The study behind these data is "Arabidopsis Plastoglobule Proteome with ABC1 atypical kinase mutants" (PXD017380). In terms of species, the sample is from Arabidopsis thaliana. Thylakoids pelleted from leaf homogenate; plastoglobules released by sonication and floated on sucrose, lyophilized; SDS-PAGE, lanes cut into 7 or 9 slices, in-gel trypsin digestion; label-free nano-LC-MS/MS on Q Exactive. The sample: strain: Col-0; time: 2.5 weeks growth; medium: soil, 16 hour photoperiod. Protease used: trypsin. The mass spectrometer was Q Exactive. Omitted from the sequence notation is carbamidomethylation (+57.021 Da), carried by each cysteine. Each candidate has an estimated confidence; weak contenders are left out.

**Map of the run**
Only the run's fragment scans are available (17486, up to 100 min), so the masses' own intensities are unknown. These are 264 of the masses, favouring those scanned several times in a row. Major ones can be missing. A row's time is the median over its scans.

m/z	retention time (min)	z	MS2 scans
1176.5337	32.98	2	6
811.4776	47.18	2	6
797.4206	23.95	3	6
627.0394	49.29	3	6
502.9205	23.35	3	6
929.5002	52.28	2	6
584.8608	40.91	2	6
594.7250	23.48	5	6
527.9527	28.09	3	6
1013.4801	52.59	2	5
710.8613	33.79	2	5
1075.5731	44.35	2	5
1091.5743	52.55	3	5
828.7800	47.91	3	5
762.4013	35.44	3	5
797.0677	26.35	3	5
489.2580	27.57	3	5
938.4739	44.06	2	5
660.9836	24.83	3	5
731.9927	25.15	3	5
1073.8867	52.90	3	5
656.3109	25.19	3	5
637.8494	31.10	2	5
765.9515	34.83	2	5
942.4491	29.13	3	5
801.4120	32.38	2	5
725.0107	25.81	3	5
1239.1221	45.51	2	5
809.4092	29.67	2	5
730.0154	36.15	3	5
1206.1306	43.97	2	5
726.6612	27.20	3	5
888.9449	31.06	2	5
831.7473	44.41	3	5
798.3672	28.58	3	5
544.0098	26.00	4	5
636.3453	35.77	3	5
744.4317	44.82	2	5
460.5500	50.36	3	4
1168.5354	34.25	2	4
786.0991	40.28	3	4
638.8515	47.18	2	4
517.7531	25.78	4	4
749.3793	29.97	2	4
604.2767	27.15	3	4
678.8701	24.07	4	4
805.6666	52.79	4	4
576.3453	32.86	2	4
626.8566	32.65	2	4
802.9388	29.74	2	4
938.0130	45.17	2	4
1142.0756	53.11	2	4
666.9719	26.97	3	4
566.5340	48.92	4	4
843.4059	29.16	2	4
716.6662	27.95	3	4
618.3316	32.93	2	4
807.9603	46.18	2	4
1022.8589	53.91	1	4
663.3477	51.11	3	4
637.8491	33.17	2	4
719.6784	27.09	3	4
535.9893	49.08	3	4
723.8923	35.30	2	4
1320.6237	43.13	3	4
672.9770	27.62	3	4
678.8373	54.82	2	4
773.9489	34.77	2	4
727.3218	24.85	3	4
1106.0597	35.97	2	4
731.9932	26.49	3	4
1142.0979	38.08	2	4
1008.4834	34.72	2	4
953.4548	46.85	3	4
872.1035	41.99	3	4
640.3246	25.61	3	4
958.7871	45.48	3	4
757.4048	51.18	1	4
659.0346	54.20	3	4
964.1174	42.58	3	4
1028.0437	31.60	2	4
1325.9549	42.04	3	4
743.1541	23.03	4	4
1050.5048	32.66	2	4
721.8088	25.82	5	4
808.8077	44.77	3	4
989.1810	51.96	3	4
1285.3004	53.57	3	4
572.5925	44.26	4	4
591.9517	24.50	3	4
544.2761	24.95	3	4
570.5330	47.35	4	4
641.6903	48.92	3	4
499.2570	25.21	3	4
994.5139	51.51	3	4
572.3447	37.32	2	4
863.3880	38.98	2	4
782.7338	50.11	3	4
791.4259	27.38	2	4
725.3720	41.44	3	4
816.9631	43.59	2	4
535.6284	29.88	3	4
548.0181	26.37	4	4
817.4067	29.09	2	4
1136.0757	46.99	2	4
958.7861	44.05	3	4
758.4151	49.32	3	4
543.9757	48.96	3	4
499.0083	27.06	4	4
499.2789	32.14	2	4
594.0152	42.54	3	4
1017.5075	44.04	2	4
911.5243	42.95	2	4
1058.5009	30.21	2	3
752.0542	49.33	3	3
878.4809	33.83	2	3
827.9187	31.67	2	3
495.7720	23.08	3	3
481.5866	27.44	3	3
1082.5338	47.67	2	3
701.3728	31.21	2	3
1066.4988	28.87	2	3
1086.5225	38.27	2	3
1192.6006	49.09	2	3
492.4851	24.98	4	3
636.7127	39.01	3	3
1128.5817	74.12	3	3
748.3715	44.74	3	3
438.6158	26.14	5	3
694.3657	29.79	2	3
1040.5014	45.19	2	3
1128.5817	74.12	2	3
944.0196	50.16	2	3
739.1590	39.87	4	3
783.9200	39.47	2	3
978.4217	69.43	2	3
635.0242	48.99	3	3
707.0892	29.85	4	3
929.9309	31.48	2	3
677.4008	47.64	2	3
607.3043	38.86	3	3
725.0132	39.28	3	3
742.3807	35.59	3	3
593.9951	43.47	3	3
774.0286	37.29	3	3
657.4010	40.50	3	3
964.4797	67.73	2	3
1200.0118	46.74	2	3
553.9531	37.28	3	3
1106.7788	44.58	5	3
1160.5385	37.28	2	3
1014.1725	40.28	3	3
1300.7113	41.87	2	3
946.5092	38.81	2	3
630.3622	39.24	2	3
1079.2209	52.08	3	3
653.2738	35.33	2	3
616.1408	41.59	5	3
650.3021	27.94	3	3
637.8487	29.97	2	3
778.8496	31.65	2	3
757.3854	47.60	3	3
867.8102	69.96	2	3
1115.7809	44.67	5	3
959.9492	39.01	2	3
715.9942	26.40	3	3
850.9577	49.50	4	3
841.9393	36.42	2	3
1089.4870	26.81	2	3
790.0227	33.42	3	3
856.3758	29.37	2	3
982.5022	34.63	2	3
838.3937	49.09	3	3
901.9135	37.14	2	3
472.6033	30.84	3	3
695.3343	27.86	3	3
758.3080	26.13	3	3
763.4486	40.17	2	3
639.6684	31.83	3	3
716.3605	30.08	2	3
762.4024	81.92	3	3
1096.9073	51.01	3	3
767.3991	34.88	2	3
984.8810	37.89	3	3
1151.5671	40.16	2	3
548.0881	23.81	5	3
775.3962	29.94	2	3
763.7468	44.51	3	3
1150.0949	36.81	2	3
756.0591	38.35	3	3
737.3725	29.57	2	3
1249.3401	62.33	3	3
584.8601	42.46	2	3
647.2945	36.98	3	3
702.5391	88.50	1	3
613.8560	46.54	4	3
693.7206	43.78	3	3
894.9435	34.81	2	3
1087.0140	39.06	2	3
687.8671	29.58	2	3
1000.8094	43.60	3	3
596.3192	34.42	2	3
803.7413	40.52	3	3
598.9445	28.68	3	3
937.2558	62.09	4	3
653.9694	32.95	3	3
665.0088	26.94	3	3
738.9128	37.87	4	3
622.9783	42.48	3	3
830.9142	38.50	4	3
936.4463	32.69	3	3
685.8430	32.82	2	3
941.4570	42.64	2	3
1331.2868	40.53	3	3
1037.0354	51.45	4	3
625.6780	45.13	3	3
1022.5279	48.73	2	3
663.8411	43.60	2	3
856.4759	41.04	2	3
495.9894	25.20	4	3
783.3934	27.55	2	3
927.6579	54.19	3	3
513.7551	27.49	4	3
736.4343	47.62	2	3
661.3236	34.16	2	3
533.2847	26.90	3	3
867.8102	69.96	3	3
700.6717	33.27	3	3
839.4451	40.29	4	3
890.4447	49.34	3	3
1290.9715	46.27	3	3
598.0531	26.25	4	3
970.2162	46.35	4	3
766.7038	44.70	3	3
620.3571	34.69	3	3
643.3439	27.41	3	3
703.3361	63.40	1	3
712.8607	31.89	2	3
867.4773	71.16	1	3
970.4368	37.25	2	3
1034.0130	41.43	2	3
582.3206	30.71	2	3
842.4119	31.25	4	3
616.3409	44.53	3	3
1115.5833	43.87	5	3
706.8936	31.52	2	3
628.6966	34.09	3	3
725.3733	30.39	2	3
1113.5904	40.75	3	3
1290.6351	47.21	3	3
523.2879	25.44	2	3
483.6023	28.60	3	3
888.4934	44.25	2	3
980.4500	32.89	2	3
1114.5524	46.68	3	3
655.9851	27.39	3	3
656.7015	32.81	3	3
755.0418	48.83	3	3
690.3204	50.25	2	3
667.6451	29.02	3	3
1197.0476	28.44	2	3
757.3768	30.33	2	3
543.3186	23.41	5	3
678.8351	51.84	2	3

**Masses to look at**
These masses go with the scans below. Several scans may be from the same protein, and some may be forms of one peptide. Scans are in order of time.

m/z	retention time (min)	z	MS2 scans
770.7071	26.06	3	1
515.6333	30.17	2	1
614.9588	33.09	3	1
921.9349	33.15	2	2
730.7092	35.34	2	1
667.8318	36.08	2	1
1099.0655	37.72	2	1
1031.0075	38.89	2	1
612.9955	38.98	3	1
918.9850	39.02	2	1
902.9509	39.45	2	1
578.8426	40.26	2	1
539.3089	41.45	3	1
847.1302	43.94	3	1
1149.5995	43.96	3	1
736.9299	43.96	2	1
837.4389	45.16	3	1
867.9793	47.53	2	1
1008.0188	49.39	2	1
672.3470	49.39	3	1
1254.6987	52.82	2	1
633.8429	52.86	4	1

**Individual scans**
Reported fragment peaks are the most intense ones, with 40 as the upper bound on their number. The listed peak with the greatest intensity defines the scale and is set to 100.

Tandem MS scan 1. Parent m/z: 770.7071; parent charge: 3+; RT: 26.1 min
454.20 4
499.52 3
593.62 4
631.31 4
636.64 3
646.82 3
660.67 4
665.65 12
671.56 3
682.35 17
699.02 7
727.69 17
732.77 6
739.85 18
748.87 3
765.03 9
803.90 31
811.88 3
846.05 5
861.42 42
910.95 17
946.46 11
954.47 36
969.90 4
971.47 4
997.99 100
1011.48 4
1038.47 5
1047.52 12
Fragment matches:
y8 954.47
y9 1011.48
y11^2 631.31
y15^2 861.42
y18^2 997.99
y13-NH3^2 739.85
y14-H2O^2 803.90
parent-NH3^3 765.03
Plausible peptides:
1. MAITGDPEAYLHGEELIEVAK, carrying an aluminium ion in place of three protons (+23.958 Da) at an undetermined site 0.30

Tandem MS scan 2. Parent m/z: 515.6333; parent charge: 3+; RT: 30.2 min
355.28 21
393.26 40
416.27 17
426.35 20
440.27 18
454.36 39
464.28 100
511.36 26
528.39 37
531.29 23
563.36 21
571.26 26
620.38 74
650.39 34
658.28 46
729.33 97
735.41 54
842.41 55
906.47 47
Fragment matches:
y3 393.26
y5 563.36
y6 620.38
y7 735.41
y9 906.47
b3 355.28
b5 511.36
Plausible peptides:
1. KILVGQGNDGVAFVK 0.99

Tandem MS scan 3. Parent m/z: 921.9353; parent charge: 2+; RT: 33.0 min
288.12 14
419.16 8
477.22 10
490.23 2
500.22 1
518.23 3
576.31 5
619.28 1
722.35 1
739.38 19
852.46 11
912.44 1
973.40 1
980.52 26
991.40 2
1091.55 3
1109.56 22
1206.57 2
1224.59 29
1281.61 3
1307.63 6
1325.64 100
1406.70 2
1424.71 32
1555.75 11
Fragment matches:
y5 576.31
y6 739.38
y7 852.46
y9 980.52
y10 1109.56
y11 1224.59
y12 1325.64
y13 1424.71
y14 1555.75
b3 288.12
b5 518.23
b6 619.28
b10 991.40
y6-NH3 722.35
y10-H2O 1091.55
y11-H2O 1206.57
y12-H2O 1307.63
y13-H2O 1406.70
b5-H2O 500.22
b10-H2O 973.40
Plausible peptides:
1. SAEMVTDEGAIYVTSNR 0.99

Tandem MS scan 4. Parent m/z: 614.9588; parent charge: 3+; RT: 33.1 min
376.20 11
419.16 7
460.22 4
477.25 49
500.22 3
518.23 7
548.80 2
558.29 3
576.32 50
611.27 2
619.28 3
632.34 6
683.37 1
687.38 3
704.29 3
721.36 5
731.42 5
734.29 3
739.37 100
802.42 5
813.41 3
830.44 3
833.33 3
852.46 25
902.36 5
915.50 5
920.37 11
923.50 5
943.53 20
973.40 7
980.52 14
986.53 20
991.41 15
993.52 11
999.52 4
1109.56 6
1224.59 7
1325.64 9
Same neutral mass as scan 3, in a different charge state and at about the same time. Shared peaks include scan 3's b10, y5, y6, y7, y9, y10, y11 and y12.
Fragment matches:
y4 477.25
y5 576.32
y6 739.37
y7 852.46
y8 923.50
y9 980.52
y10 1109.56
y11 1224.59
y12 1325.64
b4 419.16
b5 518.23
b6 619.28
b7 734.29
b9 920.37
b10 991.41
y4-NH3 460.22
y5-H2O 558.29
y6-H2O 721.36
b5-H2O 500.22
b9-H2O 902.36
b10-H2O 973.40
Plausible peptides:
1. SAEMVTDEGAIYVTSNR 0.99

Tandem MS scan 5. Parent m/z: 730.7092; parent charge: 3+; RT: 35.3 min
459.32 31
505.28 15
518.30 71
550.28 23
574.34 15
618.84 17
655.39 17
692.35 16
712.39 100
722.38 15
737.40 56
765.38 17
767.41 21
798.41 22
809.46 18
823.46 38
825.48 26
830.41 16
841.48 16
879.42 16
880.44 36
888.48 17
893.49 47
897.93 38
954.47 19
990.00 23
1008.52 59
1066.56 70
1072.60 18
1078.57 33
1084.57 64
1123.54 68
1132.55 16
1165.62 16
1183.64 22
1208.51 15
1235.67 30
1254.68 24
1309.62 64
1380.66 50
Fragment matches:
y5 574.34
y6 737.40
y8 893.49
y9 1008.52
y10 1123.54
y11 1309.62
y12 1380.66
y18^2 897.93
y19^2 954.47
y20^2 990.00
b10 809.46
b12 1066.56
Plausible peptides:
1. LPAIGGSGGVAWDDGVYDGVRK isolated at M+1 0.90

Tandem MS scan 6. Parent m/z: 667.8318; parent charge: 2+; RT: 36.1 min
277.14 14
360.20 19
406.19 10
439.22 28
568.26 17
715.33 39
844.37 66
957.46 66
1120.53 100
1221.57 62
Fragment matches:
y3 439.22
y4 568.26
y5 715.33
y6 844.37
y7 957.46
y8 1120.53
y9 1221.57
Plausible peptides:
1. ITYLEFEYEK 0.50
2. ITYIEFEYEK 0.50

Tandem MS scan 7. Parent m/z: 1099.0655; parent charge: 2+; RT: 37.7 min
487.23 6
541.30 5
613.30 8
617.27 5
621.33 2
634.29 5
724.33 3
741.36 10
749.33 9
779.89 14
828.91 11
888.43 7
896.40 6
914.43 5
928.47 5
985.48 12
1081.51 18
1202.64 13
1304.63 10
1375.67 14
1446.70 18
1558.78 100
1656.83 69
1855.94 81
Fragment matches:
y8 914.43
y11 1304.63
y12 1375.67
y13 1446.70
y15 1656.83
y15^2 828.91
b5 541.30
b6-NH3 621.33
Plausible peptides:
1. DKSPLPIAAYQVSGEYSMIK 0.90

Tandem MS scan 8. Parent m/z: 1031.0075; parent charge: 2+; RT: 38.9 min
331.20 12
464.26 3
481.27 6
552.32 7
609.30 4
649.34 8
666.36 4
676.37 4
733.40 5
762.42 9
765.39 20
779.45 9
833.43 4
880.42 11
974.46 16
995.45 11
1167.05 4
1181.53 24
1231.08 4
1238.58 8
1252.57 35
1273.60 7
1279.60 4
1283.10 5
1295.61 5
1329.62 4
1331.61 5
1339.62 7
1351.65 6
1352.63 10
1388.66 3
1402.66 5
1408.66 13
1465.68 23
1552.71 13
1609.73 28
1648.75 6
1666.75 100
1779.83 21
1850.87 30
Fragment matches:
y5 609.30
y7 765.39
y8 880.42
y9 995.45
y10 1181.53
y11 1252.57
y12 1351.65
y13 1408.66
y14 1465.68
y15 1552.71
y16 1609.73
y17 1666.75
y18 1779.83
y19 1850.87
y20^2 974.46
y17-H2O 1648.75
Plausible peptides:
1. LPAIGGSGGVAWDDGVYDGVR 0.99

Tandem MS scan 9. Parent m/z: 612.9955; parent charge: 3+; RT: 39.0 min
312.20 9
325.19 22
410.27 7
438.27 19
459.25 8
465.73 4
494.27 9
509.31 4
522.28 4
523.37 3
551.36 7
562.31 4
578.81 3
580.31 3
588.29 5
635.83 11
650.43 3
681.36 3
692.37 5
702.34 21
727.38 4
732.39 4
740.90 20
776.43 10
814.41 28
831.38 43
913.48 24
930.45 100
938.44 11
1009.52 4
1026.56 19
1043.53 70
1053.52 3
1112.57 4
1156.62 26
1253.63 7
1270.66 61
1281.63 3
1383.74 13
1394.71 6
Fragment matches:
y3 459.25
y4 588.29
y5 702.34
y6 831.38
y7 930.45
y7^2 465.73
y8 1043.53
y9 1156.62
y9^2 578.81
y10 1270.66
y10^2 635.83
y11 1383.74
y11^2 692.37
y12^2 740.90
y13^2 776.43
b7 681.36
y10-NH3 1253.63
y12-NH3^2 732.39
int PIN 325.19
int PINL 438.27
int PINLI 551.36
int PINLIV 650.43
Plausible peptides:
1. EGVAPINLIVENEFHR 0.99

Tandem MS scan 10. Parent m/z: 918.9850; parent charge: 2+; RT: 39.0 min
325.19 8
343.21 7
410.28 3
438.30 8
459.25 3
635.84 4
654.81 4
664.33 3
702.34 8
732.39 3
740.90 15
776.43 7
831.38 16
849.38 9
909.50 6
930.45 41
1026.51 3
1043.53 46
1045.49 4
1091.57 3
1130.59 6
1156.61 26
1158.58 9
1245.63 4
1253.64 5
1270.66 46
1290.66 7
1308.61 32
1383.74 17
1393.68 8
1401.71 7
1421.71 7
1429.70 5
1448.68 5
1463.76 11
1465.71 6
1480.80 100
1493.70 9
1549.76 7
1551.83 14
Same neutral mass as scan 9, in a different charge state and at about the same time. The peaks in common include that scan's y7, y8, y9, y10, y10^2, y11, y12^2 and y13^2.
Fragment matches:
y3 459.25
y5 702.34
y6 831.38
y7 930.45
y8 1043.53
y9 1156.61
y10 1270.66
y10^2 635.84
y11 1383.74
y12 1480.80
y12^2 740.90
y13 1551.83
y13^2 776.43
y8-NH3 1026.51
y10-NH3 1253.64
y12-NH3 1463.76
y12-NH3^2 732.39
b7-NH3 664.33
int PIN 325.19
Plausible peptides:
1. EGVAPINLIVENEFHR 0.99

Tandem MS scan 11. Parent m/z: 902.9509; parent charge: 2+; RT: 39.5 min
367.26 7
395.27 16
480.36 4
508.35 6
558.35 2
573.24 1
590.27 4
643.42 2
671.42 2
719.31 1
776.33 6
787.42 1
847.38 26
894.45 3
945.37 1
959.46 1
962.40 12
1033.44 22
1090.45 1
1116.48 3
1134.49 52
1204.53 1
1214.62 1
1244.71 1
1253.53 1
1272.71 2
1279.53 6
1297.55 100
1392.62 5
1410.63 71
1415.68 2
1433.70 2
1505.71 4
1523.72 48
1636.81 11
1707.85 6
Fragment matches:
y4 590.27
y5 719.31
y6 776.33
y7 847.38
y8 962.40
y9 1033.44
y10 1134.49
y11 1297.55
y12 1410.63
y13 1523.72
y14 1636.81
y15 1707.85
b4 395.27
b5 508.35
b6 671.42
y4-NH3 573.24
y8-NH3 945.37
y10-H2O 1116.48
y11-H2O 1279.53
y12-H2O 1392.62
y13-H2O 1505.71
a5 480.36
a6 643.42
parent-NH3^2 894.45
Plausible peptides:
1. PAILLYTADAGENWDR 0.99

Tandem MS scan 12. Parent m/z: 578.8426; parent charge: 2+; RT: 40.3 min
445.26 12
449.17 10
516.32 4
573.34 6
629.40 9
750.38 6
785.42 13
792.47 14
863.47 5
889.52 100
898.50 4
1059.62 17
Fragment matches:
y5 629.40
y6 792.47
y7 889.52
y7^2 445.26
y9 1059.62
Plausible peptides:
1. PGLPYLDIIR 0.99

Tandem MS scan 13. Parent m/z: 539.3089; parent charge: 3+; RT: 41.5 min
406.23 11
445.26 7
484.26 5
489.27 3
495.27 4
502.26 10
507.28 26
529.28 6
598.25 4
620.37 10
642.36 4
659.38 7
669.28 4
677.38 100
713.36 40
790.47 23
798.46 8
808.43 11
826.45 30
Fragment matches:
y4 406.23
y5 507.28
y6 620.37
y7 677.38
y8 790.47
b5 502.26
b7 713.36
b8 826.45
y5-H2O 489.27
y7-H2O 659.38
b5-H2O 484.26
b8-H2O 808.43
a8 798.46
Plausible peptides:
1. SPLFGPNLLGITTGTK 0.90

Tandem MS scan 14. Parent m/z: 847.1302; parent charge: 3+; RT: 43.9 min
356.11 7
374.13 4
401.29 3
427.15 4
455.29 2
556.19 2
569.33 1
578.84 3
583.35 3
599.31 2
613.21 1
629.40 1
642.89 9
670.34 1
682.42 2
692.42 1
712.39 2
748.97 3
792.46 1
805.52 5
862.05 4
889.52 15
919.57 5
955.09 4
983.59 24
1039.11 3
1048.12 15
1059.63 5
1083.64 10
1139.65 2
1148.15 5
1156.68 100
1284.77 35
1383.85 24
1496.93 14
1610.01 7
Relative to scan 12, the neutral mass is about 1382.70 Da heavier. Shared peaks include that scan's y5, y6, y7 and y9.
Fragment matches:
y3 401.29
y5 629.40
y6 792.46
y7 889.52
y9 1059.63
y10 1156.68
y10^2 578.84
y11 1284.77
y11^2 642.89
y12 1383.85
y12^2 692.42
y13 1496.93
y13^2 748.97
y14 1610.01
y14^2 805.52
y15^2 862.05
y16^2 919.57
y17^2 955.09
y18^2 983.59
y19^2 1048.12
y20^2 1083.64
y21^2 1148.15
b3 374.13
y10-NH3 1139.65
y19-H2O^2 1039.11
b3-H2O 356.11
b4-H2O 427.15
b5-H2O 556.19
b6-H2O 613.21
Plausible peptides:
1. EDEAEGADILLVKPGLPYLDIIR 0.99

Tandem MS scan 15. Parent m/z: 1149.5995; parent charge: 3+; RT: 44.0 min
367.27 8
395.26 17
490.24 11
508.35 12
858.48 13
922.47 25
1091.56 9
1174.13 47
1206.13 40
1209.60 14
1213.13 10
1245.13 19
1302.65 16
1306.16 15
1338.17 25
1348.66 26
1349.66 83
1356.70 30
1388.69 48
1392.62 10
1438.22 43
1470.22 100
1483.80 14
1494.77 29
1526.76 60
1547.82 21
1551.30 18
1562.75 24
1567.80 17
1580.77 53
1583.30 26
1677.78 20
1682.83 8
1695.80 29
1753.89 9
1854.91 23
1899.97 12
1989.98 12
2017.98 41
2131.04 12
Fragment matches:
y8 922.47
y14 1547.82
y21^2 1209.60
y22^2 1245.13
y23^2 1302.65
y24^2 1338.17
y25^2 1388.69
y26^2 1470.22
y27^2 1526.76
y28^2 1583.30
b5 508.35
b17 1899.97
Plausible peptides:
1. PAILLYTADAGENWDRIPLSSQLP(+15.99)GDMVFIK 0.55
2. PAILLYTADAGENWDRIPLSSQLPGDM(+15.99)VFIK 0.35

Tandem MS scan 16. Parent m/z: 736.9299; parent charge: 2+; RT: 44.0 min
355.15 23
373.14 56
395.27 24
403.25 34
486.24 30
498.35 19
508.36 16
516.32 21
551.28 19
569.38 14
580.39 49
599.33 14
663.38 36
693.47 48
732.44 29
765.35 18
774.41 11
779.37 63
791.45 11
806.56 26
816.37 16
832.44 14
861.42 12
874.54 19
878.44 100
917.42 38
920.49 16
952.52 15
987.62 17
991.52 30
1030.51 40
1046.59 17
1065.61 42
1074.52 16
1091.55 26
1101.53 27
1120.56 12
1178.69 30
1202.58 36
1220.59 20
Fragment matches:
y8 874.54
y9 987.62
b3 373.14
b4 486.24
b9 952.52
b10 1065.61
b11 1178.69
b3-H2O 355.15
Plausible peptides:
1. EGWIIGKPAILLY 0.99

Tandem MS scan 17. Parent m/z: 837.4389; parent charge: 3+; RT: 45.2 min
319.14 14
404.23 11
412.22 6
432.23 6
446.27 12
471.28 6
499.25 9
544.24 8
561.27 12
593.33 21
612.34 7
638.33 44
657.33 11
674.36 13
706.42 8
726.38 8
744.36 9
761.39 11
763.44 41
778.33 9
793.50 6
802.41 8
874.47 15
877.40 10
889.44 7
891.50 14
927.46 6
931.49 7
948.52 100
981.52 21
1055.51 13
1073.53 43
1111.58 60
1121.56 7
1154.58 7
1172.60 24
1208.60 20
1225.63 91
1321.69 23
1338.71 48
Fragment matches:
y4 446.27
y5 593.33
y7 763.44
y8 891.50
y9 948.52
y10 1111.58
y11 1225.63
y12 1338.71
b3 319.14
b4 432.23
b5 561.27
b6 674.36
b7 761.39
b11 1073.53
b12 1172.60
y8-NH3 874.47
y9-NH3 931.49
y11-NH3 1208.60
y12-NH3 1321.69
b5-NH3 544.24
b6-NH3 657.33
b7-NH3 744.36
b9-H2O 927.46
b11-H2O 1055.51
int PSAGV 412.22
Plausible peptides:
1. FGNIEISPSAGVLNYGQGLFEGLK 0.99

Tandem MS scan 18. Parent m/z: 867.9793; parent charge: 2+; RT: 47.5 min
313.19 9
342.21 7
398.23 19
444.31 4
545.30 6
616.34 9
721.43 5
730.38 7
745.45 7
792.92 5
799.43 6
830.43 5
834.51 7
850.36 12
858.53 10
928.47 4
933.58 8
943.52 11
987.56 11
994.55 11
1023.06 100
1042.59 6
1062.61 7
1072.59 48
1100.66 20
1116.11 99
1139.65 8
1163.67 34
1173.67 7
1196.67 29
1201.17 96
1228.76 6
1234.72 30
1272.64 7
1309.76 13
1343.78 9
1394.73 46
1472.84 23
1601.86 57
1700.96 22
Fragment matches:
y6 721.43
y7 834.51
y8 933.58
y9 1062.61
y10 1163.67
y11 1234.72
y12 1394.73
Plausible peptides:
1. GVALCATEVITNLVFK 0.90
Likely co-fragmented peptide: AQGLSVGSSLVEEDKLELATELLAK, 3+, precursor 867.48. Ions: y7 745.45, y8 858.53, y10 1100.66, y12 1343.78, y14 1601.86

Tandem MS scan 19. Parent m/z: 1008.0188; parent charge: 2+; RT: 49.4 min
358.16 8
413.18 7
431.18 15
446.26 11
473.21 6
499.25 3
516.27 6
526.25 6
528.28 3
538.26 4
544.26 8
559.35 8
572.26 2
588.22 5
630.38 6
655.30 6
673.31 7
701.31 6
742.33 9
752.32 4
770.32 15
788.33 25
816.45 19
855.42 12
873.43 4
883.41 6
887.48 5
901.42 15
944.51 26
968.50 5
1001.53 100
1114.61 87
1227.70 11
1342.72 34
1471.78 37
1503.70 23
Fragment matches:
y4 446.26
y5 559.35
y6 630.38
y8 816.45
y9 887.48
y10 944.51
y11 1001.53
y12 1114.61
y13 1227.70
y14 1342.72
y15 1471.78
b4 431.18
b5 544.26
b6 673.31
b7 788.33
b8 901.42
b5-H2O 526.25
b6-H2O 655.30
b7-H2O 770.32
b8-H2O 883.41
a5 516.27
a8 873.43
int DLE 358.16
Plausible peptides:
1. SLDDLEDIIGGAGEAIADLK 0.99

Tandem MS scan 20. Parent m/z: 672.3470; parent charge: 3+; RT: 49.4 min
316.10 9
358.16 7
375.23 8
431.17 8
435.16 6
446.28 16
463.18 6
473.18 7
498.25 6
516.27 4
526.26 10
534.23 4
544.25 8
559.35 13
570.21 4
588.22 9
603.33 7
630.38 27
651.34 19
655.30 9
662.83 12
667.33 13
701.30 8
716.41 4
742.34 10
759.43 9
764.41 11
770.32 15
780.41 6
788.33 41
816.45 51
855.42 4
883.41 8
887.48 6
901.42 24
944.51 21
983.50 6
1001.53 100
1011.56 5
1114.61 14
Same neutral mass as scan 19, at another charge and at about the same time. Recurring here: that scan's b8, y5, y6, y8, y9, y10, y11 and y12.
Fragment matches:
y3 375.23
y5 559.35
y6 630.38
y7 759.43
y8 816.45
y9 887.48
y10 944.51
y11 1001.53
y12 1114.61
b4 431.17
b5 544.25
b7 788.33
b8 901.42
y11-H2O 983.50
b5-H2O 526.26
b6-H2O 655.30
b7-H2O 770.32
b8-H2O 883.41
a5 516.27
int DLE 358.16
Plausible peptides:
1. SLDDLEDIIGGAGEAIADLK 0.99

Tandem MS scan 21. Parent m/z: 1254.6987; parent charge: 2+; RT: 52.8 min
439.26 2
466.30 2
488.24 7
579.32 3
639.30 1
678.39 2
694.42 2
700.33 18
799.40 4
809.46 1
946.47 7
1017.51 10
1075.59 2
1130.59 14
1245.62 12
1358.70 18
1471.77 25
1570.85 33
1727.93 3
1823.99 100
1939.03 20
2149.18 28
Fragment matches:
y4 488.24
y6 700.33
y7 799.40
y8 946.47
y9 1017.51
y10 1130.59
y11 1245.62
y12 1358.70
y13 1471.77
y14 1570.85
y17 1823.99
y18 1939.03
y20 2149.18
int LPID 439.26
int PIDPGV 579.32
Plausible peptides:
1. VFLPIDPGVVLLDIAFVPDEPSR 0.99

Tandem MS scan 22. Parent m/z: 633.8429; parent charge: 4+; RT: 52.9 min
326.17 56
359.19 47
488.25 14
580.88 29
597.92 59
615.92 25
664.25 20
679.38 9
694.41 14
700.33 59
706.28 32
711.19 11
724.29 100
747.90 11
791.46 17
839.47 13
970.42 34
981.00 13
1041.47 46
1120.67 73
Fragment matches:
y4 488.25
y6 724.29
y8 970.42
y9 1041.47
b8 839.47
y6-H2O 706.28
int PID 326.17
Plausible peptides:
1. VFLPIDPGVVLLDIAFVPDEPSR with an aluminium ion in place of three protons (+23.958 Da) (unlocalised) 0.40

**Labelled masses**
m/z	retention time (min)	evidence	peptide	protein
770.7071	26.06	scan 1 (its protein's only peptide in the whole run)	MAITGDPEAYLHGEELIEVAK, carrying an aluminium ion in place of three protons (+23.958 Da) at an undetermined site (only a guess)	MIP2, if the peptide is right (rests on one peptide)
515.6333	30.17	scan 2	KILVGQGNDGVAFVK	JAL23
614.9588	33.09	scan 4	SAEMVTDEGAIYVTSNR	HCF136
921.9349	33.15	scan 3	SAEMVTDEGAIYVTSNR	HCF136
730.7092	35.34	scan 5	LPAIGGSGGVAWDDGVYDGVRK isolated at M+1	JAL23
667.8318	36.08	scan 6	ITYLEFEYEK (I or L uncertain)	JAL23
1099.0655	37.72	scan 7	DKSPLPIAAYQVSGEYSMIK	HEMB1
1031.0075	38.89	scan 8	LPAIGGSGGVAWDDGVYDGVR	JAL23
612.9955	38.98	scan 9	EGVAPINLIVENEFHR	BCAT3
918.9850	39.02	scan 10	EGVAPINLIVENEFHR	BCAT3
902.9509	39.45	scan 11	PAILLYTADAGENWDR	HCF136
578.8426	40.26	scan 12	PGLPYLDIIR	HEMB1
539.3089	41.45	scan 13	SPLFGPNLLGITTGTK	JAL23 (or a close relative)
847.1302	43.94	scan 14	EDEAEGADILLVKPGLPYLDIIR	HEMB1
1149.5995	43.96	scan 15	PAILLYTADAGENWDRIPLSSQLP(+15.99)GDMVFIK (site uncertain)	HCF136
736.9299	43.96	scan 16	EGWIIGKPAILLY	HCF136
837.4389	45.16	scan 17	FGNIEISPSAGVLNYGQGLFEGLK	BCAT3
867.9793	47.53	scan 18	GVALCATEVITNLVFK	JAL23
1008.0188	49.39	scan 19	SLDDLEDIIGGAGEAIADLK	At3g46100
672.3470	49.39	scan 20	SLDDLEDIIGGAGEAIADLK	At3g46100
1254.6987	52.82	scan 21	VFLPIDPGVVLLDIAFVPDEPSR	HCF136
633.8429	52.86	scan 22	VFLPIDPGVVLLDIAFVPDEPSR plus an aluminium ion in place of three protons (+23.958 Da), site not determined (only a guess)	HCF136, if the peptide is right

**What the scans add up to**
- Scans 2, 5, 6, 8, 13 and 18: 6 peptides of Jacalin-related lectin 23 (JAL23, O80948). These scans cover residues 86-101, 108-123, 196-205 and 315-350 of its 459 residues. 1 of the peptides could also come from a close relative.
- Scans 3, 4, 11, 15, 16 and 21: 5 peptides of Photosystem II stability/assembly factor HCF136, chloroplastic (HCF136, O82660). These scans cover residues 88-110, 156-193 and 199-215 of its 403 residues. Scan 22 may belong here too.
- Scans 7, 12 and 14: 3 peptides of Delta-aminolevulinic acid dehydratase 1, chloroplastic (HEMB1, Q9SFH9). These scans cover residues 339-361 and 365-384 of its 430 residues.
- Scans 9, 10 and 17: 2 peptides of Branched-chain-amino-acid aminotransferase 3, chloroplastic (BCAT3, Q9M401). These scans cover residues 113-136 and 234-249 of its 413 residues.